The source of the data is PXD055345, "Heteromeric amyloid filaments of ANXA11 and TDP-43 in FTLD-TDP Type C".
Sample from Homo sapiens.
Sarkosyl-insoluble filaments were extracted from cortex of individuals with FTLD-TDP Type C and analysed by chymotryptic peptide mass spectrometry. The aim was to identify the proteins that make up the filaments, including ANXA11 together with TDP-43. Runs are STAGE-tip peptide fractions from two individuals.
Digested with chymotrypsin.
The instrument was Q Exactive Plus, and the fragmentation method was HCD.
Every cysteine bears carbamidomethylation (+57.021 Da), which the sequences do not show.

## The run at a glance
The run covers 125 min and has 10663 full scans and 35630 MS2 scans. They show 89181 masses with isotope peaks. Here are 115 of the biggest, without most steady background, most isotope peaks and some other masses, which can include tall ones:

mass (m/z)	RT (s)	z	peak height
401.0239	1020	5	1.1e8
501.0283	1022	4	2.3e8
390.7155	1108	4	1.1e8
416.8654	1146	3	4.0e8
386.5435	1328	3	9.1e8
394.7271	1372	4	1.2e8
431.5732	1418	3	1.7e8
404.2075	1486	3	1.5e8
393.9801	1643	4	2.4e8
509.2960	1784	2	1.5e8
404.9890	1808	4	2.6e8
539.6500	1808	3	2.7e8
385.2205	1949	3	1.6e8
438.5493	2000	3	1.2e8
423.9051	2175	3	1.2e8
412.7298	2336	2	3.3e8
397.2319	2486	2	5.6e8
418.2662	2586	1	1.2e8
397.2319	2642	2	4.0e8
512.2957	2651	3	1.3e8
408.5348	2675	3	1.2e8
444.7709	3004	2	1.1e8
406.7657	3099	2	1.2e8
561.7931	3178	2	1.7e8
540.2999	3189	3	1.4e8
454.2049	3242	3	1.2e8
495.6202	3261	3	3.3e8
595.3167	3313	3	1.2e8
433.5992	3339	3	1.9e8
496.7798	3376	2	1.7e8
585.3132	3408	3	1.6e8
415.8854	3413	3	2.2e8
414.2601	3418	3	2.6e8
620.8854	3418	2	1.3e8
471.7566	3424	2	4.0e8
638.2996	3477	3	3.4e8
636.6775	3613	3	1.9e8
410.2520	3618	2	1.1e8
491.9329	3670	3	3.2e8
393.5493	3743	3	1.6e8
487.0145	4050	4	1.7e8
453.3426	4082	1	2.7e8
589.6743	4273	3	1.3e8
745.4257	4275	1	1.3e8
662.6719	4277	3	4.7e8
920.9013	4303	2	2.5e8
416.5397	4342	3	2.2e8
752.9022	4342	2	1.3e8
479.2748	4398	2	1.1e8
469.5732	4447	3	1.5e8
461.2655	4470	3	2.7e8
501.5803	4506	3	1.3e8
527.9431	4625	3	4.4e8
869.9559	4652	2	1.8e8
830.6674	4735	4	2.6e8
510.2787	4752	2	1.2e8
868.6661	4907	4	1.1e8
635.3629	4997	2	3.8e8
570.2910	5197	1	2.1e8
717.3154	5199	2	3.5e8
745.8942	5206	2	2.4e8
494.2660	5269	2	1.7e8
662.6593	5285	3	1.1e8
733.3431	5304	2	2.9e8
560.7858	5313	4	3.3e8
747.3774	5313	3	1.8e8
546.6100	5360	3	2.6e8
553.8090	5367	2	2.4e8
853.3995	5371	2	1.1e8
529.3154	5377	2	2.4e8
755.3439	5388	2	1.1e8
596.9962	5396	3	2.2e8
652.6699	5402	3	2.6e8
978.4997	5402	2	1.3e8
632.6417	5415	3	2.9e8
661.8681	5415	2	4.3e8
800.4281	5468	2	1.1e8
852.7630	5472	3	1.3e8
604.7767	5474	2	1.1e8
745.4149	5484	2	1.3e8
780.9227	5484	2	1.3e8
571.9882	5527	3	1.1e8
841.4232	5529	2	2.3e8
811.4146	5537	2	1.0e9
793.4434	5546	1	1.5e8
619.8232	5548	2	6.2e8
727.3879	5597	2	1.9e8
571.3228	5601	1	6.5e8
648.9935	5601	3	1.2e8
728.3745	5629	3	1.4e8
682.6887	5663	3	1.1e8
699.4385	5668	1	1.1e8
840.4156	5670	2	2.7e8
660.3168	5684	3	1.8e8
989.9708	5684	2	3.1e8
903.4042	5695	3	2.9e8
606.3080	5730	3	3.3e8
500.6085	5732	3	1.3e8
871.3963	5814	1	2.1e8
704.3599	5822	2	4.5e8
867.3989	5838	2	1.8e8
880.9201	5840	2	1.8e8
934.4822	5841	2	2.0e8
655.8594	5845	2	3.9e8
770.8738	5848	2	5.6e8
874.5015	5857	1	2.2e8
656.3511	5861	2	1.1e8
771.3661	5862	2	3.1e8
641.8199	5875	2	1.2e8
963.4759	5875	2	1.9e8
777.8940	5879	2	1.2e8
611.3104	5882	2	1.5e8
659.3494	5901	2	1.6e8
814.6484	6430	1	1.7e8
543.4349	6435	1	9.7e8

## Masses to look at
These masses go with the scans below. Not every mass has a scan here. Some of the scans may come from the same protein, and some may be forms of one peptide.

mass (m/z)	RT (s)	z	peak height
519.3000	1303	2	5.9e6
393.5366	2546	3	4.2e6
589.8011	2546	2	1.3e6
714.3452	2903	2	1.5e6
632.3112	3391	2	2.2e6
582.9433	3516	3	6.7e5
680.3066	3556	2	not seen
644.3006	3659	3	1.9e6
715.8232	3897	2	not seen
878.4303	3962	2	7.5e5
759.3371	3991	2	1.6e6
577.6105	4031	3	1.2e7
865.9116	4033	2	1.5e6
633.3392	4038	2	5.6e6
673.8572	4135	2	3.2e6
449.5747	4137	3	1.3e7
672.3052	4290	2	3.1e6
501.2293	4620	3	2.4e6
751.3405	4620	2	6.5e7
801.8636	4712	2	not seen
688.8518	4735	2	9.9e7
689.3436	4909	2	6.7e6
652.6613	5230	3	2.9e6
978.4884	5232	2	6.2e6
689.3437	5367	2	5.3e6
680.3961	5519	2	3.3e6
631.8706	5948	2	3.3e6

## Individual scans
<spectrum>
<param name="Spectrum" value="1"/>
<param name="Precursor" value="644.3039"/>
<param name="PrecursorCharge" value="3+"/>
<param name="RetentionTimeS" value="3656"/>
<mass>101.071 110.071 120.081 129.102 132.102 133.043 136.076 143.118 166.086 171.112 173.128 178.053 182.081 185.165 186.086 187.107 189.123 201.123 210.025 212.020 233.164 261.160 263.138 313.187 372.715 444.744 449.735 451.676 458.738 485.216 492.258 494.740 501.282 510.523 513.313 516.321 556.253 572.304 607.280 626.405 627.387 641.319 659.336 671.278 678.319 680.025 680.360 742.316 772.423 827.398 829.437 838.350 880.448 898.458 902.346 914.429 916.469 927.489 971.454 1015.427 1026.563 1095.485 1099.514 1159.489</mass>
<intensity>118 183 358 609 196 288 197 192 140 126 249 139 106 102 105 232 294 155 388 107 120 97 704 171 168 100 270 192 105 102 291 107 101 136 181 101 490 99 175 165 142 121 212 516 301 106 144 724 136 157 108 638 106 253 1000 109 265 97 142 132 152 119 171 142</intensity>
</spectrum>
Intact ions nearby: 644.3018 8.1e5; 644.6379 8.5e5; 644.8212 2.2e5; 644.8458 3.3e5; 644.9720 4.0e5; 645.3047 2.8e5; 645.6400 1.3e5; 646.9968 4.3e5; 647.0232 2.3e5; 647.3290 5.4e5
Peaks accounted for:
* 182.081 = y(1)
* 485.216 = y(3)
* 556.253 = y(4)
* 671.278 = y(5)
* 742.316 = y(6)
* 902.346 = y(7)
* 451.676 = y(7)²⁺
* 1015.427 = y(8)
* 1159.489 = y(10)
* 313.187 = b(3)
* 572.304 = b(6)
* 659.336 = b(7)
* 772.423 = b(8)
* 829.437 = b(9)
* 916.469 = b(10)
* 458.738 = b(10)²⁺
* 492.258 = y(4)-CH4SO
* 607.280 = y(5)-CH4SO
* 678.319 = y(6)-CH4SO
* 838.350 = y(7)-CH4SO
* 1095.485 = y(10)-CH4SO
* 641.319 = b(7)-H2O
* 898.458 = b(10)-H2O
* 449.735 = b(10)-H2O²⁺
* 133.043 = Imm-C(cam)
* 136.076 = Imm-Y
Best hit: PSKTSASIGSLCADARM(ox)Y (confidence 99%)

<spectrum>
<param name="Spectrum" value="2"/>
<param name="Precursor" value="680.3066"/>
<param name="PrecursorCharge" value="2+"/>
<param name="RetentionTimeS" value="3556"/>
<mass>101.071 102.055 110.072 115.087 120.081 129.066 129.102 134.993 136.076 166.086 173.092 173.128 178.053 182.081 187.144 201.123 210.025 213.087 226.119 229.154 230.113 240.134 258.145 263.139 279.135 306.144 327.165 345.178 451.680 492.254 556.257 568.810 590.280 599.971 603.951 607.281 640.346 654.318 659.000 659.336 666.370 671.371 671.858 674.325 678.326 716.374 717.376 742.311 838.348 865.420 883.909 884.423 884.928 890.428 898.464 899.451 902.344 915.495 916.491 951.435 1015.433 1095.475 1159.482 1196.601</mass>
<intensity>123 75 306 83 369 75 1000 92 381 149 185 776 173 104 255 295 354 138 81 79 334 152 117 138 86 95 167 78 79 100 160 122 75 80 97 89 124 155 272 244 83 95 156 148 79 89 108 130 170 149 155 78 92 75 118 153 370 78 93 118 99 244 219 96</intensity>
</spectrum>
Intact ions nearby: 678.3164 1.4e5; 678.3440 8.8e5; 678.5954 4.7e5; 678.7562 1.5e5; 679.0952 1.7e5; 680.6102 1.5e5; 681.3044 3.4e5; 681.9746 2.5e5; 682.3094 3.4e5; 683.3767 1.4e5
Compared with scan 1, the neutral mass is about 571.29 Da lighter. Recurring here: that scan's y(1), y(4), y(6), y(7), y(7)²⁺, y(8) and y(10). Shifted by that mass: that scan's b(9) to 258.145 (b(3) here), b(10) to 345.178 (b(4) here).
Peaks accounted for:
* 182.081 = y(1)
* 556.257 = y(4)
* 742.311 = y(6)
* 902.344 = y(7)
* 451.680 = y(7)²⁺
* 1015.433 = y(8)
* 1159.482 = y(10)
* 201.123 = b(2)
* 258.145 = b(3)
* 345.178 = b(4)
* 492.254 = y(4)-CH4SO
* 607.281 = y(5)-CH4SO
* 838.348 = y(7)-CH4SO
* 951.435 = y(8)-CH4SO
* 240.134 = b(3)-H2O
* 327.165 = b(4)-H2O
* 173.128 = a(2)
* 136.076 = Imm-Y
Best hit: SIGSLCADARM(ox)Y (confidence 99%)

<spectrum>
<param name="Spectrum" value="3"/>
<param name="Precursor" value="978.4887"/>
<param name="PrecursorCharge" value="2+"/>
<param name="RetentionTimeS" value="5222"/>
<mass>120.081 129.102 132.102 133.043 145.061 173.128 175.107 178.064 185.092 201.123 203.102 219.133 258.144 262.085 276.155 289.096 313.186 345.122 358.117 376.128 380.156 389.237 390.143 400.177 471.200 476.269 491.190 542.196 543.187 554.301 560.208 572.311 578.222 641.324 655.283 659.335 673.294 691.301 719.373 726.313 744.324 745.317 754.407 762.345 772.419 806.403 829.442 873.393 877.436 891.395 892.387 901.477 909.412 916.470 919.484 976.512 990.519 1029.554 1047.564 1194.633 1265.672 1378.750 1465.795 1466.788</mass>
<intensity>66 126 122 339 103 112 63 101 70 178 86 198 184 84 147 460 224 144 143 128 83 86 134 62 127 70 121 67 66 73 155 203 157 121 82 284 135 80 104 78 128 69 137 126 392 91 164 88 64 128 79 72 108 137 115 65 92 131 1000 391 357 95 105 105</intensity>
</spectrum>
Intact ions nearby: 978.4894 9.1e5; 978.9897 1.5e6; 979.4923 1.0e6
Peaks accounted for:
* 132.102 = y(1)
* 219.133 = y(2)
* 276.155 = y(3)
* 389.237 = y(4)
* 476.269 = y(5)
* 1047.564 = y(11)
* 1194.633 = y(12)
* 1265.672 = y(13)
* 1378.750 = y(14)
* 1465.795 = y(15)
* 877.436 = y(17)²⁺
* 203.102 = b(2)
* 491.190 = b(4)
* 578.222 = b(5)
* 691.301 = b(6)
* 762.345 = b(7)
* 909.412 = b(8)
* 201.123 = y(2)-H2O
* 258.144 = y(3)-H2O
* 1029.554 = y(11)-H2O
* 185.092 = b(2)-H2O
* 345.122 = b(3)-H2O
* 560.208 = b(5)-H2O
* 673.294 = b(6)-H2O
* 745.317 = b(7)-NH3
* 891.395 = b(8)-H2O
* 892.387 = b(8)-NH3
* 175.107 = a(2)
* 145.061 = internal-GS
* 262.085 = internal-TC
* 289.096 = internal-CQ
* 313.186 = internal-PSK
* 358.117 = internal-CQS-H2O
* 376.128 = internal-CQS
* 390.143 = internal-TCQ
* 120.081 = Imm-F
* 133.043 = Imm-C(cam)
* 1466.788 = y(15) isotope
Best hit: TTCQSIAFPSKTSASIGSL (confidence 99%)

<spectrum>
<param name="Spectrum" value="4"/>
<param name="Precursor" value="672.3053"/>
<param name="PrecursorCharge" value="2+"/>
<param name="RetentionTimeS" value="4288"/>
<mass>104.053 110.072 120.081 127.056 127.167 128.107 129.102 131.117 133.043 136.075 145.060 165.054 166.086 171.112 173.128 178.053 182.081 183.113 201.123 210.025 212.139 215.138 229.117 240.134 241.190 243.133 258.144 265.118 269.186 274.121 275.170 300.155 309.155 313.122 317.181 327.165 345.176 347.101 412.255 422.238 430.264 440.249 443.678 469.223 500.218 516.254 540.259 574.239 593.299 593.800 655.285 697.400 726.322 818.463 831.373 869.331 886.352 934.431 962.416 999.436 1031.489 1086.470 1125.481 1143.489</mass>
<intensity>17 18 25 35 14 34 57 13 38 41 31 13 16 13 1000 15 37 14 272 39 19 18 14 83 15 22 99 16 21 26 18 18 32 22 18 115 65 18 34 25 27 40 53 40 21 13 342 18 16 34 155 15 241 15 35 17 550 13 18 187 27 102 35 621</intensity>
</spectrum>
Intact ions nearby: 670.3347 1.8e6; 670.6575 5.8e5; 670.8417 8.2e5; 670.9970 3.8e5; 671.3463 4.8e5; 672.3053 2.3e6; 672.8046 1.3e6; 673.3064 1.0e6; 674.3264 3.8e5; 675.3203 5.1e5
Compared with scan 2, this peptide measures about 16.00 Da lighter. Shared peaks include scan 2's b(2), b(3), b(4) and y(1). Moved by the same mass, divided by the ion's charge: that scan's y(4) to 540.259, y(6) to 726.322, y(7) to 886.352, y(7)²⁺ to 443.678, y(8) to 999.436.
Peaks accounted for:
* 182.081 = y(1)
* 313.122 = y(2)
* 469.223 = y(3)
* 540.259 = y(4)
* 655.285 = y(5)
* 726.322 = y(6)
* 886.352 = y(7)
* 443.678 = y(7)²⁺
* 999.436 = y(8)
* 500.218 = y(8)²⁺
* 1086.470 = y(9)
* 1143.489 = y(10)
* 201.123 = b(2)
* 258.144 = b(3)
* 345.176 = b(4)
* 1031.489 = b(10)
* 516.254 = b(10)²⁺
* 869.331 = y(7)-NH3
* 1125.481 = y(10)-H2O
* 183.113 = b(2)-H2O
* 240.134 = b(3)-H2O
* 327.165 = b(4)-H2O
* 440.249 = b(5)-H2O
* 173.128 = a(2)
* 317.181 = a(4)
* 145.060 = internal-GS
* 171.112 = internal-IG
* 274.121 = internal-LC
* 347.101 = internal-CAD
* 104.053 = Imm-M
* 133.043 = Imm-C(cam)
* 136.075 = Imm-Y
Best hit: SIGSLCADARMY (confidence 99%)

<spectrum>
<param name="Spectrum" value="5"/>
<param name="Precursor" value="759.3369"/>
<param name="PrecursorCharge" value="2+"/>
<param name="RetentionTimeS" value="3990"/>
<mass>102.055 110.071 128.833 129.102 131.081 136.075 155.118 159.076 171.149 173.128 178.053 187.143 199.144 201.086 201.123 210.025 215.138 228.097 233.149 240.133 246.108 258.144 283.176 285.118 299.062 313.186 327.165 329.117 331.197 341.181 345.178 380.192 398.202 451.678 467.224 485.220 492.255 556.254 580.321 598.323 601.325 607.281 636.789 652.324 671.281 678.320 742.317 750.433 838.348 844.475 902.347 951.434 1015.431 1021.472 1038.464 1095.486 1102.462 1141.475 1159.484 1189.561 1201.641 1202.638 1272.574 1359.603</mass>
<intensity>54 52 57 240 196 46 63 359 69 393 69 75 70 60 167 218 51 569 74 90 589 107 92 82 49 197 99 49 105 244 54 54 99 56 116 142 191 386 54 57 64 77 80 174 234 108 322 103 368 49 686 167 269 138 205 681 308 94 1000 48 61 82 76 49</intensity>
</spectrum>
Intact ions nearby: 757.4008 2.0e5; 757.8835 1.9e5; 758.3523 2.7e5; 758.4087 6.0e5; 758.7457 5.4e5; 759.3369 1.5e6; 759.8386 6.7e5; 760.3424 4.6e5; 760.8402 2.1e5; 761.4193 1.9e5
Relative to scan 2, the neutral mass is about 158.06 Da heavier. Shared peaks include scan 2's y(4), y(6), y(7), y(7)²⁺, y(8) and y(10).
Peaks accounted for:
* 329.117 = y(2)
* 485.220 = y(3)
* 556.254 = y(4)
* 671.281 = y(5)
* 742.317 = y(6)
* 902.347 = y(7)
* 451.678 = y(7)²⁺
* 1015.431 = y(8)
* 1102.462 = y(9)
* 1159.484 = y(10)
* 1272.574 = y(11)
* 636.789 = y(11)²⁺
* 1359.603 = y(12)
* 159.076 = b(2)
* 246.108 = b(3)
* 1189.561 = b(12)
* 492.255 = y(4)-CH4SO
* 607.281 = y(5)-CH4SO
* 678.320 = y(6)-CH4SO
* 838.348 = y(7)-CH4SO
* 951.434 = y(8)-CH4SO
* 1038.464 = y(9)-CH4SO
* 1095.486 = y(10)-CH4SO
* 1141.475 = y(10)-H2O
* 228.097 = b(3)-H2O
* 341.181 = b(4)-H2O
* 398.202 = b(5)-H2O
* 598.323 = b(7)-H2O
* 131.081 = a(2)
* 173.128 = internal-SI-CO
* 201.123 = internal-SI
* 240.133 = internal-SIG-H2O
* 258.144 = internal-SIG
* 345.178 = internal-SIGS
* 136.075 = Imm-Y
Best hit: SASIGSLCADARM(ox)Y (confidence 99%)

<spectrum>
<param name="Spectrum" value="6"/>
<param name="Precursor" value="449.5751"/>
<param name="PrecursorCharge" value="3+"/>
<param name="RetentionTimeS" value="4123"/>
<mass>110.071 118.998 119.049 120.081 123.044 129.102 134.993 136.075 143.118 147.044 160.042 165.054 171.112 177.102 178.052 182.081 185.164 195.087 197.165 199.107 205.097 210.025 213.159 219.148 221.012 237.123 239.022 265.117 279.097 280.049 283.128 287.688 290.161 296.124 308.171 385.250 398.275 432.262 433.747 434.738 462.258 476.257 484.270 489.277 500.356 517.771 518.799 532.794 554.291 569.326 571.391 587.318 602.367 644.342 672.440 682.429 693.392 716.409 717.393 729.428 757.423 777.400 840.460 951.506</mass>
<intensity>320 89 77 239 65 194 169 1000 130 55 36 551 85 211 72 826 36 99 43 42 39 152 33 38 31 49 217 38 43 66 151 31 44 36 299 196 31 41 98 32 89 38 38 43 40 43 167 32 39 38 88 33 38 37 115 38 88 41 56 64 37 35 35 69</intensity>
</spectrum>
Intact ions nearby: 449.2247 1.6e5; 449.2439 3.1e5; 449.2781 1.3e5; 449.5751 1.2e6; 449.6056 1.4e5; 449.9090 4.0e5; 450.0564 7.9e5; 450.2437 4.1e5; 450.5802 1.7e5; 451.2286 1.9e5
Peaks accounted for:
* 182.081 = y(1)
* 283.128 = y(2)
* 171.112 = b(2)
* 308.171 = b(3)
* 951.506 = b(9)
* 476.257 = b(9)²⁺
* 532.794 = b(10)²⁺
* 265.117 = y(2)-H2O
* 290.161 = b(3)-H2O
* 777.400 = b(7)-H2O
* 143.118 = a(2)
* 195.087 = internal-GH
* 432.262 = internal-KFVG
* 587.318 = internal-PDKFV
* 644.342 = internal-PDKFVG
* 110.071 = Imm-H
* 120.081 = Imm-F
* 136.075 = Imm-Y
Best hit: LGHPDKFVGITY (confidence 90%)

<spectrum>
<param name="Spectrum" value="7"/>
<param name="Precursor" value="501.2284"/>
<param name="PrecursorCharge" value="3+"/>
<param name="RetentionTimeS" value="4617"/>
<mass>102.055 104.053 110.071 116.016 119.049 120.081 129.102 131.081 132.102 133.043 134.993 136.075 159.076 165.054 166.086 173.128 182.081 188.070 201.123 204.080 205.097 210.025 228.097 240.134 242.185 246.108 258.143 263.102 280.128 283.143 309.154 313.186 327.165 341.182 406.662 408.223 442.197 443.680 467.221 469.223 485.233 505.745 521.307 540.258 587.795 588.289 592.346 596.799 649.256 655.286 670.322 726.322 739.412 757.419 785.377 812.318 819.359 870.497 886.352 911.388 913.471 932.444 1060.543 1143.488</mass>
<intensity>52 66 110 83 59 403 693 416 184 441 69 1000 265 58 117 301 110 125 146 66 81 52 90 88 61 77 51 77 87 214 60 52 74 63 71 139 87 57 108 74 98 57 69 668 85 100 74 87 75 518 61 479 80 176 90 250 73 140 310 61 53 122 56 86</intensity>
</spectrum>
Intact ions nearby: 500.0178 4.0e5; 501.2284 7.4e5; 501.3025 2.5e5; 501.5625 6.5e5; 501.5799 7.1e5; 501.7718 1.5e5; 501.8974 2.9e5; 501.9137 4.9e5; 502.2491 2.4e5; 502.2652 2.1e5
Compared with scan 5, the neutral mass is about 16.00 Da lighter. Shared peaks include that scan's b(2) and b(3). Moved by the same mass: scan 5's y(3) to 469.223, y(4) to 540.258, y(5) to 655.286, y(6) to 726.322, y(7) to 886.352.
Peaks accounted for:
* 182.081 = y(1)
* 469.223 = y(3)
* 540.258 = y(4)
* 655.286 = y(5)
* 726.322 = y(6)
* 886.352 = y(7)
* 443.680 = y(7)²⁺
* 1143.488 = y(10)
* 159.076 = b(2)
* 246.108 = b(3)
* 228.097 = b(3)-H2O
* 341.182 = b(4)-H2O
* 485.233 = b(6)-H2O
* 131.081 = a(2)
* 173.128 = internal-SI-CO
* 201.123 = internal-SI
* 240.134 = internal-SIG-H2O
* 258.143 = internal-SIG
* 104.053 = Imm-M
* 133.043 = Imm-C(cam)
* 136.075 = Imm-Y
Best hit: SASIGSLCADARMY (confidence 99%)

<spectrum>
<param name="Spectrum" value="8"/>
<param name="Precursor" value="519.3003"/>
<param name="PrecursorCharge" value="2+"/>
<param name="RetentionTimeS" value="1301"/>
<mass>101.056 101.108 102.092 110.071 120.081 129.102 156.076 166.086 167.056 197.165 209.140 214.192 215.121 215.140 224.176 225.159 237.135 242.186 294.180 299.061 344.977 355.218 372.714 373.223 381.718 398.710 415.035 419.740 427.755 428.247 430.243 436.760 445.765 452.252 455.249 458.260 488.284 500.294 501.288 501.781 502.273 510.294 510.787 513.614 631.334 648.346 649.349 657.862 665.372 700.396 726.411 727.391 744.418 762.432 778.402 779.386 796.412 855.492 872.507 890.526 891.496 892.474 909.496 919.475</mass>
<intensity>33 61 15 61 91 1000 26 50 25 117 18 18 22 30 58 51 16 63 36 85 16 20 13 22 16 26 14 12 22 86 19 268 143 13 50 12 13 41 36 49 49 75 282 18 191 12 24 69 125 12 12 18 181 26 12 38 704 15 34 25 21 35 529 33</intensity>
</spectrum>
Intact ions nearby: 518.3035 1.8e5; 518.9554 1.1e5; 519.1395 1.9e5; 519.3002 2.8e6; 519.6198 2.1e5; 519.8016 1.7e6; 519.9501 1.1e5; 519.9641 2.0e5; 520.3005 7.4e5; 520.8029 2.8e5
Peaks accounted for:
* 166.086 = y(1)
* 294.180 = y(2)
* 452.252 = y(4)
* 665.372 = y(6)
* 796.412 = y(7)
* 398.710 = y(7)²⁺
* 909.496 = y(8)
* 455.249 = y(8)²⁺
* 242.186 = b(2)
* 373.223 = b(3)
* 430.243 = b(4)
* 744.418 = b(7)
* 372.714 = b(7)²⁺
* 872.507 = b(8)
* 436.760 = b(8)²⁺
* 648.346 = y(6)-NH3
* 778.402 = y(7)-H2O
* 779.386 = y(7)-NH3
* 892.474 = y(8)-NH3
* 224.176 = b(2)-H2O
* 225.159 = b(2)-NH3
* 355.218 = b(3)-H2O
* 726.411 = b(7)-H2O
* 727.391 = b(7)-NH3
* 855.492 = b(8)-NH3
* 427.755 = b(8)-H2O²⁺
* 428.247 = b(8)-NH3²⁺
* 101.108 = a(1)
* 214.192 = a(2)
* 510.294 = precursor-H2O²⁺
* 510.787 = precursor-NH3²⁺
* 120.081 = Imm-F
Best hit: KLMGRGTKF (confidence 99%)

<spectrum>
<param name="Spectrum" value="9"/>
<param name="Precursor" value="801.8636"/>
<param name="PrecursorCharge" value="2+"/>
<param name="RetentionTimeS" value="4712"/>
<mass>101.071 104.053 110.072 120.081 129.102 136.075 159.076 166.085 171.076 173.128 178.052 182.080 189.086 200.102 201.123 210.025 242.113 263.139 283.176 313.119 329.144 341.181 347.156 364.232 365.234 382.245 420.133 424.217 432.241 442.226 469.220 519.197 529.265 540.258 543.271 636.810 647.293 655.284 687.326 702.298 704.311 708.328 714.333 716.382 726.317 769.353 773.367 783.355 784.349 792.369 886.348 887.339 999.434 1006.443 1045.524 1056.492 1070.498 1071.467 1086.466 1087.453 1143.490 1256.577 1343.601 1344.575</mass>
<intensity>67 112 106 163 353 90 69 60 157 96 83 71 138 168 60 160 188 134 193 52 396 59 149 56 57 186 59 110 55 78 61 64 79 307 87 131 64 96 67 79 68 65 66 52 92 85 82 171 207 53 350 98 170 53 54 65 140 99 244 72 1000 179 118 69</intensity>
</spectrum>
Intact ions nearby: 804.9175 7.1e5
Compared with scan 7, the neutral mass is about 101.05 Da heavier. Shared peaks include that scan's y(1), y(3), y(4), y(5), y(6), y(7) and y(10). Moved by the same mass: that scan's b(3) to 347.156 (b(4) here).
Peaks accounted for:
* 182.080 = y(1)
* 313.119 = y(2)
* 469.220 = y(3)
* 540.258 = y(4)
* 655.284 = y(5)
* 726.317 = y(6)
* 886.348 = y(7)
* 999.434 = y(8)
* 1086.466 = y(9)
* 1143.490 = y(10)
* 1256.577 = y(11)
* 1343.601 = y(12)
* 189.086 = b(2)
* 347.156 = b(4)
* 171.076 = b(2)-H2O
* 242.113 = b(3)-H2O
* 329.144 = b(4)-H2O
* 442.226 = b(5)-H2O
* 159.076 = internal-SA
* 173.128 = internal-SI-CO
* 201.123 = internal-SI
* 104.053 = Imm-M
* 136.075 = Imm-Y
Best hit: TSASIGSLCADARMY (confidence 99%)

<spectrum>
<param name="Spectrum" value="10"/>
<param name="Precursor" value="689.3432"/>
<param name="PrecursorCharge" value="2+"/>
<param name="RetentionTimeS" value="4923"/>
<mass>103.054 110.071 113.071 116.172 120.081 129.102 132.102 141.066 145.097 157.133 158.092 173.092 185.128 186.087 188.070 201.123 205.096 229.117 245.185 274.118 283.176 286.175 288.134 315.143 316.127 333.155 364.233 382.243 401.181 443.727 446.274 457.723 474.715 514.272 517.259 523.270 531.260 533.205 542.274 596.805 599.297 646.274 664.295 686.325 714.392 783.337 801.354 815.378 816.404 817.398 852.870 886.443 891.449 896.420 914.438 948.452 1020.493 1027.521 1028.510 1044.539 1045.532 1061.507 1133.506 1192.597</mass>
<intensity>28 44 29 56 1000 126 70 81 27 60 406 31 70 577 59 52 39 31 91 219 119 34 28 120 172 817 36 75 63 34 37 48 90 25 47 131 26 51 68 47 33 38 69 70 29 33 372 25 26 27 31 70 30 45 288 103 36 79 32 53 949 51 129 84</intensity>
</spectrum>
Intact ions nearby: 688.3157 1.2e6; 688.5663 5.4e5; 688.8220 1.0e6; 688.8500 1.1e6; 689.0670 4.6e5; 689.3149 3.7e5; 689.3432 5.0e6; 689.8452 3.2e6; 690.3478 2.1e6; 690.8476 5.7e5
Peaks accounted for:
* 132.102 = y(1)
* 245.185 = y(2)
* 664.295 = y(6)
* 1045.532 = y(10)
* 523.270 = y(10)²⁺
* 1192.597 = y(11)
* 596.805 = y(11)²⁺
* 186.087 = b(2)
* 333.155 = b(3)
* 714.392 = b(7)
* 1133.506 = b(11)
* 1027.521 = y(10)-H2O
* 1028.510 = y(10)-NH3
* 315.143 = b(3)-H2O
* 316.127 = b(3)-NH3
* 158.092 = a(2)
* 201.123 = internal-N(deam)L-CO
* 229.117 = internal-N(deam)L
* 283.176 = internal-PGK
* 382.243 = internal-PGKV
* 542.274 = internal-PGKVC
* 599.297 = internal-PGKVCG
* 120.081 = Imm-F
Best hit: NAFPGKVCGSN(deam)LL (confidence 95%)

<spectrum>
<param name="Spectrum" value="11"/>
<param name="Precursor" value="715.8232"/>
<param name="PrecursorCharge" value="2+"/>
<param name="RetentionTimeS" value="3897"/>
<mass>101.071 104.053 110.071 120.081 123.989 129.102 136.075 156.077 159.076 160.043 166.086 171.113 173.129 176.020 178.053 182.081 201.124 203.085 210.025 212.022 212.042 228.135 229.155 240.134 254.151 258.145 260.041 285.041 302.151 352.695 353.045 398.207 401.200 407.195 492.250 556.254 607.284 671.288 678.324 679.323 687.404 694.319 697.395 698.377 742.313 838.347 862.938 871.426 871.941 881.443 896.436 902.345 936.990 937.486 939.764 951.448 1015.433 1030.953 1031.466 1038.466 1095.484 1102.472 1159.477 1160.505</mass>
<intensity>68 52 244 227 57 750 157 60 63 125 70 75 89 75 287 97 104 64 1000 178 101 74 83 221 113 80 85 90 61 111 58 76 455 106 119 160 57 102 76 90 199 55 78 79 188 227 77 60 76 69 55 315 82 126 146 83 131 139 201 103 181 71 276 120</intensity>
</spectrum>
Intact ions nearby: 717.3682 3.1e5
Compared with scan 2, the neutral mass is about 71.03 Da heavier. The peaks in common include that scan's y(1), y(4), y(6), y(7), y(8) and y(10).
Peaks accounted for:
* 182.081 = y(1)
* 556.254 = y(4)
* 671.288 = y(5)
* 742.313 = y(6)
* 902.345 = y(7)
* 1015.433 = y(8)
* 1102.472 = y(9)
* 1159.477 = y(10)
* 159.076 = b(2)
* 607.284 = y(5)-CH4SO
* 678.324 = y(6)-CH4SO
* 838.347 = y(7)-CH4SO
* 1038.466 = y(9)-CH4SO
* 1095.484 = y(10)-CH4SO
* 254.151 = b(3)-H2O
* 398.207 = b(5)-H2O
* 104.053 = Imm-M
* 136.075 = Imm-Y
Best hit: ASIGSLCADARM(ox)Y (confidence 99%)

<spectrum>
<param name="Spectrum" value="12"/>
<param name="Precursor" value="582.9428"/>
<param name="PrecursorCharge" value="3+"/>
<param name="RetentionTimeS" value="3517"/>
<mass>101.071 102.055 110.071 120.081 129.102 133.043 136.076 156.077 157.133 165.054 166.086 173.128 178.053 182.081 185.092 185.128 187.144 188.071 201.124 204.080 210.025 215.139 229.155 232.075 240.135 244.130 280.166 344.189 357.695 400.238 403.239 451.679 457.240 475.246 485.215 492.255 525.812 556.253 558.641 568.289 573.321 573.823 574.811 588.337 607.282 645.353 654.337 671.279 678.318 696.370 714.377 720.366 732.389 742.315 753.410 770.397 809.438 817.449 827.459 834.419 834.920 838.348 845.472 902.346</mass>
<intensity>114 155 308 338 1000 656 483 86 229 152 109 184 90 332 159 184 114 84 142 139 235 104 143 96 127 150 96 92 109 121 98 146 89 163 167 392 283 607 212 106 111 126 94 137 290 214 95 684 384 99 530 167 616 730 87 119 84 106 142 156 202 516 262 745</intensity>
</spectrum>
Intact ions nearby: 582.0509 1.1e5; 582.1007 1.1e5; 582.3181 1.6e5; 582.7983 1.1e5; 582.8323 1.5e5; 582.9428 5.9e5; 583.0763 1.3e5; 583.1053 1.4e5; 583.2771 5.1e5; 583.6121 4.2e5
Against scan 1, the neutral mass is about 184.08 Da lighter. Recurring here: scan 1's y(1), y(3), y(4), y(5), y(6), y(7) and y(7)²⁺. Shifted by that mass: scan 1's b(7) to 475.246 (b(5) here), b(8) to 588.337 (b(6) here), b(9) to 645.353 (b(7) here), b(10) to 732.389 (b(8) here).
Peaks accounted for:
* 182.081 = y(1)
* 485.215 = y(3)
* 556.253 = y(4)
* 671.279 = y(5)
* 742.315 = y(6)
* 902.346 = y(7)
* 451.679 = y(7)²⁺
* 475.246 = b(5)
* 588.337 = b(6)
* 645.353 = b(7)
* 732.389 = b(8)
* 845.472 = b(9)
* 492.255 = y(4)-CH4SO
* 607.282 = y(5)-CH4SO
* 678.318 = y(6)-CH4SO
* 838.348 = y(7)-CH4SO
* 457.240 = b(5)-H2O
* 714.377 = b(8)-H2O
* 357.695 = b(8)-H2O²⁺
* 827.459 = b(9)-H2O
* 173.128 = internal-SI-CO
* 201.124 = internal-SI
* 204.080 = internal-CA-CO
* 232.075 = internal-CA
* 133.043 = Imm-C(cam)
* 136.076 = Imm-Y
Best hit: KTSASIGSLCADARM(ox)Y (confidence 99%)

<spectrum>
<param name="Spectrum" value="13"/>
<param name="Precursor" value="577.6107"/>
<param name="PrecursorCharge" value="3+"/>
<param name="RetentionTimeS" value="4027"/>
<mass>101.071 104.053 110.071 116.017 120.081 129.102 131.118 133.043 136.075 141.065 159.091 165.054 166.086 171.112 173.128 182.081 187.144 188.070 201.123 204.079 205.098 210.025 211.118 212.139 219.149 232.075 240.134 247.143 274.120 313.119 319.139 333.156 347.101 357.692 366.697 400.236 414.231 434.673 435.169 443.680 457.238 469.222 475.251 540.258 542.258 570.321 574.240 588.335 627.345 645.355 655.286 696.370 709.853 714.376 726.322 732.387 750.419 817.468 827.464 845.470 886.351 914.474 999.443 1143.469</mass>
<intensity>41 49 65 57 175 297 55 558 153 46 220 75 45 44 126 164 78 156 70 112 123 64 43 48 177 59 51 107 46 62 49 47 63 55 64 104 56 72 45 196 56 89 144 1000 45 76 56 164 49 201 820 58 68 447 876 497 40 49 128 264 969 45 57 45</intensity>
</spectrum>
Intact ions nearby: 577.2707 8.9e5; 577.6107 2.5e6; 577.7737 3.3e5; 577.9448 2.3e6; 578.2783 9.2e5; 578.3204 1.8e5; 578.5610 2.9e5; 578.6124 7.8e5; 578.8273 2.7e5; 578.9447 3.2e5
Relative to scan 12, the neutral mass is about 16.00 Da lighter. The peaks in common include scan 12's b(5), b(6), b(7), b(8), b(9) and y(1). Shifted by that mass: scan 12's y(3) to 469.222, y(4) to 540.258, y(5) to 655.286, y(6) to 726.322, y(7) to 886.351.
Peaks accounted for:
* 182.081 = y(1)
* 313.119 = y(2)
* 469.222 = y(3)
* 540.258 = y(4)
* 655.286 = y(5)
* 726.322 = y(6)
* 886.351 = y(7)
* 443.680 = y(7)²⁺
* 999.443 = y(8)
* 475.251 = b(5)
* 588.335 = b(6)
* 645.355 = b(7)
* 732.387 = b(8)
* 366.697 = b(8)²⁺
* 845.470 = b(9)
* 709.853 = b(14)²⁺
* 319.139 = y(5)-H2O²⁺
* 434.673 = y(7)-H2O²⁺
* 435.169 = y(7)-NH3²⁺
* 212.139 = b(2)-H2O
* 457.238 = b(5)-H2O
* 570.321 = b(6)-H2O
* 627.345 = b(7)-H2O
* 714.376 = b(8)-H2O
* 357.692 = b(8)-H2O²⁺
* 827.464 = b(9)-H2O
* 414.231 = b(9)-H2O²⁺
* 171.112 = internal-IG
* 173.128 = internal-SI-CO
* 201.123 = internal-SI
* 204.079 = internal-CA-CO
* 232.075 = internal-CA
* 274.120 = internal-LC
* 347.101 = internal-CAD
* 104.053 = Imm-M
* 133.043 = Imm-C(cam)
* 136.075 = Imm-Y
Best hit: KTSASIGSLCADARMY (confidence 99%)

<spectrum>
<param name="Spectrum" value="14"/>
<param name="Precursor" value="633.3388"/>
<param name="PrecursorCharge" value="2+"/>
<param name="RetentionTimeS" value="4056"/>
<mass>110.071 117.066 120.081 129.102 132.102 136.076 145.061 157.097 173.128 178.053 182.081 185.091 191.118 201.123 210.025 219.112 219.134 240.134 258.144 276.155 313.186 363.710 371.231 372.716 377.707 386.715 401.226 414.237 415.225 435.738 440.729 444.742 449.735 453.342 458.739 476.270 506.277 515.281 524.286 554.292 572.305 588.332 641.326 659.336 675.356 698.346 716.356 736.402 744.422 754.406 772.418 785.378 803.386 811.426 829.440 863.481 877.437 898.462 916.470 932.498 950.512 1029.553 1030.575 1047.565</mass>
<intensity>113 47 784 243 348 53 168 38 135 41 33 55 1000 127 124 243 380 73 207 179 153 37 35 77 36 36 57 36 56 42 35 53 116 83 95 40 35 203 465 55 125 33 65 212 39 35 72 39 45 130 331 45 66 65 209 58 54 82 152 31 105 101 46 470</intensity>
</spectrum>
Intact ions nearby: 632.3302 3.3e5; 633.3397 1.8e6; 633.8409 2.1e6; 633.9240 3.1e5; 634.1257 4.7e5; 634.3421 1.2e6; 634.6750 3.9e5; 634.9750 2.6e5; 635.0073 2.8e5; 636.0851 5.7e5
Against scan 3, the neutral mass is about 690.30 Da lighter. Shared peaks include that scan's y(1), y(2), y(3) and y(5). Moved by the same mass: scan 3's b(8) to 219.112 (b(2) here).
Peaks accounted for:
* 132.102 = y(1)
* 219.134 = y(2)
* 276.155 = y(3)
* 476.270 = y(5)
* 863.481 = y(9)
* 950.512 = y(10)
* 219.112 = b(2)
* 877.437 = b(9)
* 201.123 = y(2)-H2O
* 258.144 = y(3)-H2O
* 371.231 = y(4)-H2O
* 932.498 = y(10)-H2O
* 191.118 = a(2)
* 117.066 = internal-GS-CO
* 145.061 = internal-GS
* 157.097 = internal-PS-CO
* 185.091 = internal-PS
* 313.186 = internal-PSK
* 414.237 = internal-PSKT
* 572.305 = internal-PSKTSA
* 120.081 = Imm-F
Best hit: AFPSKTSASIGSL (confidence 99%)

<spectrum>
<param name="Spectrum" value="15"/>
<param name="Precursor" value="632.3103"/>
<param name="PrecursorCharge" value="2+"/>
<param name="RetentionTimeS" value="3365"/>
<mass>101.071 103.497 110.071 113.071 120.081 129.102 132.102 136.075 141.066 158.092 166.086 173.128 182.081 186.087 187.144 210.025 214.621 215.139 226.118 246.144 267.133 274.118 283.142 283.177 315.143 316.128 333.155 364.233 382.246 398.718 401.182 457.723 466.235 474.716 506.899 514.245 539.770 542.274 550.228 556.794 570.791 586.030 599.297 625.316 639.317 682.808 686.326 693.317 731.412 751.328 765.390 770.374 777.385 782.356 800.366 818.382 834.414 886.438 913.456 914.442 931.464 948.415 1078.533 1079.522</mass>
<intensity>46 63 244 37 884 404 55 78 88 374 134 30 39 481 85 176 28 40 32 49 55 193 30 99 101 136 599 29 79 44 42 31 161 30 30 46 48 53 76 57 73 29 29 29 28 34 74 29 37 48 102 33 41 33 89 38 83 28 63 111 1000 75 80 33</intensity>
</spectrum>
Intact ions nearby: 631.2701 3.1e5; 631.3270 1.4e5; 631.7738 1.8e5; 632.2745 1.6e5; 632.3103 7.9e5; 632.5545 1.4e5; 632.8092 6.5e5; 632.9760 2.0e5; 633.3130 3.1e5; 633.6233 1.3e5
Compared with scan 10, the neutral mass is about 114.07 Da lighter. Recurring here: scan 10's b(2), b(3) and y(1). Shifted by that mass, divided by the ion's charge: that scan's y(6) to 550.228 (y(5) here), y(10) to 931.464 (y(9) here), y(11) to 1078.533 (y(10) here), y(11)²⁺ to 539.770 (y(10)²⁺ here).
Peaks accounted for:
* 132.102 = y(1)
* 246.144 = y(2)
* 550.228 = y(5)
* 777.385 = y(7)
* 834.414 = y(8)
* 931.464 = y(9)
* 1078.533 = y(10)
* 539.770 = y(10)²⁺
* 186.087 = b(2)
* 333.155 = b(3)
* 913.456 = y(9)-H2O
* 914.442 = y(9)-NH3
* 457.723 = y(9)-NH3²⁺
* 315.143 = b(3)-H2O
* 316.128 = b(3)-NH3
* 158.092 = a(2)
* 283.177 = internal-PGK
* 382.246 = internal-PGKV
* 542.274 = internal-PGKVC
* 599.297 = internal-PGKVCG
* 120.081 = Imm-F
Best hit: NAFPGKVCGSNL (confidence 99%)

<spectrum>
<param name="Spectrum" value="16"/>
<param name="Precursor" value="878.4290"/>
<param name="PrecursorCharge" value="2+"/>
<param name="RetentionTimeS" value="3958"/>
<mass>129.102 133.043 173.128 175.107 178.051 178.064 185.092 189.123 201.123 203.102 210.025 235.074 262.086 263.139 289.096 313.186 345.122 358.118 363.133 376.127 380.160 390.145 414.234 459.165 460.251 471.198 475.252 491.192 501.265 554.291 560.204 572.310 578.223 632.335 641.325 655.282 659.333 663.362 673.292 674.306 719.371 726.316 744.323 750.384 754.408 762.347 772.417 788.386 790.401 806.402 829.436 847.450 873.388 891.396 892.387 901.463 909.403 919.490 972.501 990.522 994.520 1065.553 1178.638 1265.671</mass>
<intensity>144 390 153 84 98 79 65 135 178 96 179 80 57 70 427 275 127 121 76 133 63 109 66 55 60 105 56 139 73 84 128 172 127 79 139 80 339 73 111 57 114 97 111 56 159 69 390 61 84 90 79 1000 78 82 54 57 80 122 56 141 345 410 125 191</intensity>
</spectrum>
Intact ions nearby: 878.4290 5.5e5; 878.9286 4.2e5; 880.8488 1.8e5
Relative to scan 3, the neutral mass is about 200.12 Da lighter. The peaks in common include that scan's b(2), b(4), b(5), b(7) and b(8). Shifted by that mass: scan 3's y(4) to 189.123 (y(2) here), y(11) to 847.450 (y(9) here), y(12) to 994.520 (y(10) here), y(13) to 1065.553 (y(11) here), y(14) to 1178.638 (y(12) here).
Peaks accounted for:
* 189.123 = y(2)
* 663.362 = y(7)
* 847.450 = y(9)
* 994.520 = y(10)
* 1065.553 = y(11)
* 1178.638 = y(12)
* 1265.671 = y(13)
* 203.102 = b(2)
* 363.133 = b(3)
* 491.192 = b(4)
* 578.223 = b(5)
* 762.347 = b(7)
* 909.403 = b(8)
* 829.436 = y(9)-H2O
* 185.092 = b(2)-H2O
* 345.122 = b(3)-H2O
* 673.292 = b(6)-H2O
* 891.396 = b(8)-H2O
* 892.387 = b(8)-NH3
* 175.107 = a(2)
* 173.128 = internal-SI-CO
* 201.123 = internal-SI
* 262.086 = internal-TC
* 289.096 = internal-CQ
* 313.186 = internal-PSK
* 358.118 = internal-CQS-H2O
* 376.127 = internal-CQS
* 390.145 = internal-TCQ
* 414.234 = internal-PSKT
* 460.251 = internal-FPSK
* 501.265 = internal-PSKTS
* 133.043 = Imm-C(cam)
Best hit: TTCQSIAFPSKTSASIG (confidence 99%)

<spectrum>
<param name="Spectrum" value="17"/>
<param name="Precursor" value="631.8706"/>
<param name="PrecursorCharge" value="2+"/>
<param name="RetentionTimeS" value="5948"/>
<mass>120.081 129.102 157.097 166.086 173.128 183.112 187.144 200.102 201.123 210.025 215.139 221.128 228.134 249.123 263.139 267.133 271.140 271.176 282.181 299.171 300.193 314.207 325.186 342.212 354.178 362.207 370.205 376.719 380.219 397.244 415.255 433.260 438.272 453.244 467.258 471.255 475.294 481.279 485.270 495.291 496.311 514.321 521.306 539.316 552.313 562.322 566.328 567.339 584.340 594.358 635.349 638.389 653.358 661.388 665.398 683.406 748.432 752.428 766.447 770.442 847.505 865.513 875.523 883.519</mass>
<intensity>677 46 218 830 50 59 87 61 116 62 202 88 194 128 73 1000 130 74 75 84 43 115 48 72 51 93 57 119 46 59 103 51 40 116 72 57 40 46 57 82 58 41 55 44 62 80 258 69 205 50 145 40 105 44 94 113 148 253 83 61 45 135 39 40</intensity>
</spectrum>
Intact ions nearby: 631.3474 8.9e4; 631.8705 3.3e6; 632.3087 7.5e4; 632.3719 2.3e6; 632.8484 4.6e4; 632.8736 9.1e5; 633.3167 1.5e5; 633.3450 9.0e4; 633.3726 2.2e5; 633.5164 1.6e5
Peaks accounted for:
* 166.086 = y(1)
* 267.133 = y(2)
* 380.219 = y(3)
* 157.097 = b(2)
* 228.134 = b(3)
* 299.171 = b(4)
* 370.205 = b(5)
* 471.255 = b(6)
* 584.340 = b(7)
* 683.406 = b(8)
* 770.442 = b(9)
* 883.519 = b(10)
* 249.123 = y(2)-H2O
* 362.207 = y(3)-H2O
* 475.294 = y(4)-H2O
* 562.322 = y(5)-H2O
* 661.388 = y(6)-H2O
* 875.523 = y(8)-H2O
* 453.244 = b(6)-H2O
* 566.328 = b(7)-H2O
* 665.398 = b(8)-H2O
* 752.428 = b(9)-H2O
* 865.513 = b(10)-H2O
* 129.102 = a(2)
* 271.176 = a(4)
* 342.212 = a(5)
* 173.128 = internal-SL-CO
* 183.112 = internal-SL-H2O
* 187.144 = internal-TL-CO
* 200.102 = internal-GAA
* 201.123 = internal-SL
* 215.139 = internal-TL
* 271.140 = internal-GAAA
* 282.181 = internal-LVS-H2O
* 300.193 = internal-LVS
* 314.207 = internal-TLV
* 415.255 = internal-SLLT
* 120.081 = Imm-F
Best hit: VGAAATLVSLLTF (confidence 99%)

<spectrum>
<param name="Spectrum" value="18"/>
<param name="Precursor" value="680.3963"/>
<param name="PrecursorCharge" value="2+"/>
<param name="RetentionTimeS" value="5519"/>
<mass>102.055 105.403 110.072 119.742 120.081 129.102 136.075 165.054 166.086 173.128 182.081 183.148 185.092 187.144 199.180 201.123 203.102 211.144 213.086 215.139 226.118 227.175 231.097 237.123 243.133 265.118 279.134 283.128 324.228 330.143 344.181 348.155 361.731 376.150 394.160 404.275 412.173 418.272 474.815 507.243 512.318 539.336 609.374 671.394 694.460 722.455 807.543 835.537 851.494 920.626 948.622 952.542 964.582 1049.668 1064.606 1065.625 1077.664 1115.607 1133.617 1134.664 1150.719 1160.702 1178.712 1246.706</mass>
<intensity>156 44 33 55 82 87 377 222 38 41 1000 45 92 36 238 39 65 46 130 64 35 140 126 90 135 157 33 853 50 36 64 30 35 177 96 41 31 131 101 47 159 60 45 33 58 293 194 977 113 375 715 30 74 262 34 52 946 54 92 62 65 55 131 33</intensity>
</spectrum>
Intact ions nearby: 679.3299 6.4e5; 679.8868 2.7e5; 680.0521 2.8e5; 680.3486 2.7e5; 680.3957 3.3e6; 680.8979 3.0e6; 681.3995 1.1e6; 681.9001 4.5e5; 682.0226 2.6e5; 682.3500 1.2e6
Peaks accounted for:
* 182.081 = y(1)
* 283.128 = y(2)
* 412.173 = y(3)
* 1133.617 = y(9)
* 1246.706 = y(10)
* 227.175 = b(2)
* 512.318 = b(4)
* 609.374 = b(5)
* 722.455 = b(6)
* 361.731 = b(6)²⁺
* 835.537 = b(7)
* 418.272 = b(7)²⁺
* 948.622 = b(8)
* 474.815 = b(8)²⁺
* 1077.664 = b(9)
* 539.336 = b(9)²⁺
* 1178.712 = b(10)
* 265.118 = y(2)-H2O
* 394.160 = y(3)-H2O
* 507.243 = y(4)-H2O
* 1115.607 = y(9)-H2O
* 1160.702 = b(10)-H2O
* 199.180 = a(2)
* 694.460 = a(6)
* 807.543 = a(7)
* 920.626 = a(8)
* 1049.668 = a(9)
* 1150.719 = a(10)
* 671.394 = precursor-H2O²⁺
* 183.148 = internal-PL-CO
* 203.102 = internal-ET-CO
* 211.144 = internal-PL
* 213.086 = internal-ET-H2O
* 215.139 = internal-LE-CO
* 231.097 = internal-ET
* 243.133 = internal-LE
* 324.228 = internal-PLL
* 344.181 = internal-IET
* 102.055 = Imm-E
* 136.075 = Imm-Y
Best hit: ILERPLLIETY (confidence 99%)

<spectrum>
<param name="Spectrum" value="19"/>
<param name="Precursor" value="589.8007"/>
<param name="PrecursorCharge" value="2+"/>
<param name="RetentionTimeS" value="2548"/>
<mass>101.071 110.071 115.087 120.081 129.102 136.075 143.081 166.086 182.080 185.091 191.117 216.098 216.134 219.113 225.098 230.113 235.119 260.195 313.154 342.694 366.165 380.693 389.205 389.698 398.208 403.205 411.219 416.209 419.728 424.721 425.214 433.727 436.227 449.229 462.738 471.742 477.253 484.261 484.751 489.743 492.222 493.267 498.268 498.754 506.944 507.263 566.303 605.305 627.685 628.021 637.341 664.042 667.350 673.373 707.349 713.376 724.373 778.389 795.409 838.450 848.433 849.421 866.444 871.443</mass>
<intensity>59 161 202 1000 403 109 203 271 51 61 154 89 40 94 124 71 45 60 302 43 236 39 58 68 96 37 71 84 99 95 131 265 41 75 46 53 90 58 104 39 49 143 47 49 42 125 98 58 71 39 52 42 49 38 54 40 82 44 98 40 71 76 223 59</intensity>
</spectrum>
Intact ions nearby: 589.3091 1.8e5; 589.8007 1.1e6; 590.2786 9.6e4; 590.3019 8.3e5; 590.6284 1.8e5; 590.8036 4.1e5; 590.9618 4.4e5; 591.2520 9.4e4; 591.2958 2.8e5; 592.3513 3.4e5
Peaks accounted for:
* 166.086 = y(1)
* 313.154 = y(2)
* 143.081 = b(2)
* 230.113 = b(3)
* 566.303 = b(6)
* 667.350 = b(7)
* 795.409 = b(8)
* 398.208 = b(8)²⁺
* 866.444 = b(9)
* 433.727 = b(9)²⁺
* 507.263 = b(10)²⁺
* 477.253 = b(5)-H2O
* 778.389 = b(8)-NH3
* 389.205 = b(8)-H2O²⁺
* 389.698 = b(8)-NH3²⁺
* 848.433 = b(9)-H2O
* 849.421 = b(9)-NH3
* 424.721 = b(9)-H2O²⁺
* 425.214 = b(9)-NH3²⁺
* 115.087 = a(2)
* 838.450 = a(9)
* 191.117 = internal-AF-CO
* 216.134 = internal-SK
* 219.113 = internal-AF
* 101.071 = Imm-Q
* 110.071 = Imm-H
* 120.081 = Imm-F
Best hit: AASKHATQAFF (confidence 99%)

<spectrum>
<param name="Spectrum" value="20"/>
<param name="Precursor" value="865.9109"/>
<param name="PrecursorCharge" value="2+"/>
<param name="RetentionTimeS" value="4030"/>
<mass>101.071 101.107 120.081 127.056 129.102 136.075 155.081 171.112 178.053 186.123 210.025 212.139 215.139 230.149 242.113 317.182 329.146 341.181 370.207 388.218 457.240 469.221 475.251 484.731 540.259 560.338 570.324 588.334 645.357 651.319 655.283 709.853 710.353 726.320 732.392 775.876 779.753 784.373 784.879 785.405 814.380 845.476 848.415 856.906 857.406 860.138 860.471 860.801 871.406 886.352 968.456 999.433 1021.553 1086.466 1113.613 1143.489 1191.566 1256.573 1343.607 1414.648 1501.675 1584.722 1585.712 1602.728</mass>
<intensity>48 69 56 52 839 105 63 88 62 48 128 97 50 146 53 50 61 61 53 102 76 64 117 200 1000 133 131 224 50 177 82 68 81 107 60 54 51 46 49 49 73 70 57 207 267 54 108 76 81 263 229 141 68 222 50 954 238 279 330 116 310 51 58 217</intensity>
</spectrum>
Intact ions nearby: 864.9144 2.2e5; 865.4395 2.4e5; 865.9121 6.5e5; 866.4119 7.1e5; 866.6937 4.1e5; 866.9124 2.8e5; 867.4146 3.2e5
The same neutral mass as scan 13, in a different charge state and at about the same time. The peaks in common include scan 13's b(9), b(14)²⁺, y(3), y(4), y(5), y(6), y(7) and y(8).
Peaks accounted for:
* 469.221 = y(3)
* 540.259 = y(4)
* 655.283 = y(5)
* 726.320 = y(6)
* 886.352 = y(7)
* 999.433 = y(8)
* 1086.466 = y(9)
* 1143.489 = y(10)
* 1256.573 = y(11)
* 1343.607 = y(12)
* 1414.648 = y(13)
* 1501.675 = y(14)
* 1602.728 = y(15)
* 230.149 = b(2)
* 317.182 = b(3)
* 388.218 = b(4)
* 475.251 = b(5)
* 588.334 = b(6)
* 645.357 = b(7)
* 732.392 = b(8)
* 845.476 = b(9)
* 1191.566 = b(12)
* 709.853 = b(14)²⁺
* 1584.722 = y(15)-H2O
* 1585.712 = y(15)-NH3
* 212.139 = b(2)-H2O
* 370.207 = b(4)-H2O
* 457.240 = b(5)-H2O
* 570.324 = b(6)-H2O
* 101.107 = a(1)
* 560.338 = a(6)
* 856.906 = precursor-H2O²⁺
* 857.406 = precursor-NH3²⁺
* 171.112 = internal-IG
* 136.075 = Imm-Y
* 710.353 = b(14)²⁺ isotope
Best hit: KTSASIGSLCADARMY (confidence 99%)

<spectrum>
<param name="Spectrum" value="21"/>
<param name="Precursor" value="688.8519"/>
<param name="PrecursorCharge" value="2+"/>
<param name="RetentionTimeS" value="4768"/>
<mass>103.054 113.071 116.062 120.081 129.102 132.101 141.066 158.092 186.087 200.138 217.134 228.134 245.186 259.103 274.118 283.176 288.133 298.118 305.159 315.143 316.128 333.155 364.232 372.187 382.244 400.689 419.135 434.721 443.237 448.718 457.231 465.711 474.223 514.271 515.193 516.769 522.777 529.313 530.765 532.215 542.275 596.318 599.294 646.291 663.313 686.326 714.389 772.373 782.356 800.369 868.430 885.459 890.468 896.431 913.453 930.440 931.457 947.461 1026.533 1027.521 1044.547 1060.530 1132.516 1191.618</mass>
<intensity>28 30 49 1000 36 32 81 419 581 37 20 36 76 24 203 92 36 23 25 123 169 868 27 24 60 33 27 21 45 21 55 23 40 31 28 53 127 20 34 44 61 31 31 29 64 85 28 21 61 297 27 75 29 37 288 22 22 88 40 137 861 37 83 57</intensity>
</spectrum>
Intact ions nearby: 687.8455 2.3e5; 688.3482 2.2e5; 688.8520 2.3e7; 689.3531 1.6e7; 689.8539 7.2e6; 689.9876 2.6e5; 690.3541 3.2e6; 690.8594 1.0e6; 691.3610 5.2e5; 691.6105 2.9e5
Compared with scan 10, this peptide measures about 0.98 Da lighter. Recurring here: that scan's b(2), b(3), b(7), y(1) and y(2). Shifted by that mass, divided by the ion's charge: that scan's b(11) to 1132.516, y(6) to 663.313, y(10) to 1044.547, y(10)²⁺ to 522.777, y(11) to 1191.618.
Peaks accounted for:
* 132.101 = y(1)
* 245.186 = y(2)
* 663.313 = y(6)
* 890.468 = y(8)
* 1044.547 = y(10)
* 522.777 = y(10)²⁺
* 1191.618 = y(11)
* 596.318 = y(11)²⁺
* 186.087 = b(2)
* 333.155 = b(3)
* 714.389 = b(7)
* 1132.516 = b(11)
* 646.291 = y(6)-NH3
* 1026.533 = y(10)-H2O
* 1027.521 = y(10)-NH3
* 514.271 = y(10)-NH3²⁺
* 315.143 = b(3)-H2O
* 316.128 = b(3)-NH3
* 158.092 = a(2)
* 305.159 = a(3)
* 200.138 = internal-NL-CO
* 228.134 = internal-NL
* 259.103 = internal-GSN
* 283.176 = internal-PGK
* 372.187 = internal-GSNL
* 382.244 = internal-PGKV
* 419.135 = internal-CGSN
* 542.275 = internal-PGKVC
* 599.294 = internal-PGKVCG
* 120.081 = Imm-F
Best hit: NAFPGKVCGSNLL (confidence 99%)

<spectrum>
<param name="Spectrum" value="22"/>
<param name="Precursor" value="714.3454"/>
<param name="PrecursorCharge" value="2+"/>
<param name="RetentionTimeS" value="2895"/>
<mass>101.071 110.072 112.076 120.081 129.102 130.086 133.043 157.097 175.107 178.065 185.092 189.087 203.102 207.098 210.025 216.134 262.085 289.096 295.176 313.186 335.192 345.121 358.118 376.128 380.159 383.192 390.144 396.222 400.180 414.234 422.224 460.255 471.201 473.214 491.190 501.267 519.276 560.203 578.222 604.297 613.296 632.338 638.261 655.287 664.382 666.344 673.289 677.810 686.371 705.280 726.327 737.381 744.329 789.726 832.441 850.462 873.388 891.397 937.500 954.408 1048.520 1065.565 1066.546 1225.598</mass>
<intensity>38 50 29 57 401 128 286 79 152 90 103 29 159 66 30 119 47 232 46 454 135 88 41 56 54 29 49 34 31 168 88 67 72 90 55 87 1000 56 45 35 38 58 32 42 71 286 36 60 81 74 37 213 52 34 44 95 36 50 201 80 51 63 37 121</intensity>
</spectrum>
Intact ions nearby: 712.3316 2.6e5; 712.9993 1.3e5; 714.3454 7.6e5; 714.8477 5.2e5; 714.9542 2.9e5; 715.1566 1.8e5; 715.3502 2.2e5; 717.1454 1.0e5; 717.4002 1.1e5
Compared with scan 16, this peptide measures about 328.17 Da lighter. The peaks in common include scan 16's b(2), b(4) and b(5). Shifted by that mass: scan 16's y(7) to 335.192 (y(3) here), y(9) to 519.276 (y(5) here), y(10) to 666.344 (y(6) here), y(11) to 737.381 (y(7) here), y(12) to 850.462 (y(8) here).
Peaks accounted for:
* 207.098 = y(2)
* 335.192 = y(3)
* 422.224 = y(4)
* 519.276 = y(5)
* 666.344 = y(6)
* 737.381 = y(7)
* 850.462 = y(8)
* 937.500 = y(9)
* 1065.565 = y(10)
* 613.296 = y(11)²⁺
* 203.102 = b(2)
* 491.190 = b(4)
* 578.222 = b(5)
* 189.087 = y(2)-H2O
* 501.267 = y(5)-H2O
* 1048.520 = y(10)-NH3
* 604.297 = y(11)-H2O²⁺
* 185.092 = b(2)-H2O
* 345.121 = b(3)-H2O
* 744.329 = b(7)-H2O
* 891.397 = b(8)-H2O
* 175.107 = a(2)
* 216.134 = internal-SK
* 262.085 = internal-TC
* 289.096 = internal-CQ
* 295.176 = internal-PSK-H2O
* 313.186 = internal-PSK
* 358.118 = internal-CQS-H2O
* 376.128 = internal-CQS
* 390.144 = internal-TCQ
* 414.234 = internal-PSKT
* 460.255 = internal-FPSK
* 101.071 = Imm-Q
* 120.081 = Imm-F
* 133.043 = Imm-C(cam)
Best hit: TTCQSIAFPSKTS (confidence 99%)

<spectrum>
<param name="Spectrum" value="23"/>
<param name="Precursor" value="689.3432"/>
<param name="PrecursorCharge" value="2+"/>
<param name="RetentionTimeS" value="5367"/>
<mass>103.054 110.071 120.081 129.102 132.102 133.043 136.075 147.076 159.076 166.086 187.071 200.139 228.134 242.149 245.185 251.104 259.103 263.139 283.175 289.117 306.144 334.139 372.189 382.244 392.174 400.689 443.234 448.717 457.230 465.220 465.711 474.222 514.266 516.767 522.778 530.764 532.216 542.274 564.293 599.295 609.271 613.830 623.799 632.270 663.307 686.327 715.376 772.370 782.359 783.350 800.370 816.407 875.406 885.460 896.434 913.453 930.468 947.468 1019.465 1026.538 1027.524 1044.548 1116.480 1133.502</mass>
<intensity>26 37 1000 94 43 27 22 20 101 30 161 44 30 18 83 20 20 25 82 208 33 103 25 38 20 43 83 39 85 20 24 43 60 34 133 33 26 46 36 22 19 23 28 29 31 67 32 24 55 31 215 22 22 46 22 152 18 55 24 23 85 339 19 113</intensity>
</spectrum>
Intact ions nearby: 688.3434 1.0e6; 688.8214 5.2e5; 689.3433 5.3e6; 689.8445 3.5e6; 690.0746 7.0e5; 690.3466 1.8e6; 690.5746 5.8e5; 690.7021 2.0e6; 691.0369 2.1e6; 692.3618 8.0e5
Same precursor as scan 10, but 7 min later. A modification may sit on another residue here, which would move the fragments between the two sites. The peaks in common include that scan's b(11), y(1) and y(2).
Peaks accounted for:
* 132.102 = y(1)
* 245.185 = y(2)
* 663.307 = y(6)
* 1044.548 = y(10)
* 522.778 = y(10)²⁺
* 187.071 = b(2)
* 334.139 = b(3)
* 715.376 = b(7)
* 875.406 = b(8)
* 1019.465 = b(10)
* 1133.502 = b(11)
* 623.799 = b(12)²⁺
* 930.468 = y(9)-NH3
* 1026.538 = y(10)-H2O
* 1027.524 = y(10)-NH3
* 514.266 = y(10)-NH3²⁺
* 1116.480 = b(11)-NH3
* 159.076 = a(2)
* 306.144 = a(3)
* 200.139 = internal-NL-CO
* 228.134 = internal-NL
* 259.103 = internal-GSN
* 283.175 = internal-PGK
* 372.189 = internal-GSNL
* 382.244 = internal-PGKV
* 542.274 = internal-PGKVC
* 599.295 = internal-PGKVCG
* 120.081 = Imm-F
* 133.043 = Imm-C(cam)
Best hit: N(deam)AFPGKVCGSNLL (confidence 98%)

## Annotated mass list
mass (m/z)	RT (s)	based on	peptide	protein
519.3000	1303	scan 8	KLMGRGTKF	PLP1
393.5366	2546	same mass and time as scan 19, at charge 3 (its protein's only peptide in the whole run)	AASKHATQAFF	DHRS7B (rests on one peptide)
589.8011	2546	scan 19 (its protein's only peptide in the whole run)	AASKHATQAFF	DHRS7B (rests on one peptide)
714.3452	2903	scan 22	TTCQSIAFPSKTS	PLP1
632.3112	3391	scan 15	NAFPGKVCGSNL	PLP1
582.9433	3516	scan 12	KTSASIGSLCADARM(ox)Y	PLP1
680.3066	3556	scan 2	SIGSLCADARM(ox)Y	PLP1
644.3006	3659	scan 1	PSKTSASIGSLCADARM(ox)Y	PLP1
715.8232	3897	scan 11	ASIGSLCADARM(ox)Y	PLP1
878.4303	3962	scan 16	TTCQSIAFPSKTSASIG	PLP1
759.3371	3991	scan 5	SASIGSLCADARM(ox)Y	PLP1
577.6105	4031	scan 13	KTSASIGSLCADARMY	PLP1
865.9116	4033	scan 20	KTSASIGSLCADARMY	PLP1
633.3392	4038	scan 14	AFPSKTSASIGSL	PLP1
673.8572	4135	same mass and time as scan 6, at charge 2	LGHPDKFVGITY	PLP1
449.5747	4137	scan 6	LGHPDKFVGITY	PLP1
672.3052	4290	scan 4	SIGSLCADARMY	PLP1
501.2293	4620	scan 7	SASIGSLCADARMY	PLP1
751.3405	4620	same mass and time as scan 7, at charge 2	SASIGSLCADARMY	PLP1
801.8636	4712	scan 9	TSASIGSLCADARMY	PLP1
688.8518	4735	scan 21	NAFPGKVCGSNLL	PLP1
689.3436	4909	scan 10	NAFPGKVCGSN(deam)LL	PLP1
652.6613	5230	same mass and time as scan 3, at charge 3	TTCQSIAFPSKTSASIGSL	PLP1
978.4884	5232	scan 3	TTCQSIAFPSKTSASIGSL	PLP1
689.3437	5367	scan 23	N(deam)AFPGKVCGSNLL	PLP1
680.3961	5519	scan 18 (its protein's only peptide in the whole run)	ILERPLLIETY	TPRG1L (rests on one peptide)
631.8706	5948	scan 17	VGAAATLVSLLTF	PLP1

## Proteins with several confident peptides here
- Scans 1, 2, 3, 4, 5, 6, 7, 8, 9, 10, 11, 12, 13, 14, 15, 16, 17, 20, 21, 22 and 23: 15 peptides of Myelin proteolipid protein (PLP1, P60201). These scans cover residues 146-157, 182-207, 213-225, 245-257 and 269-277 of its 277 residues.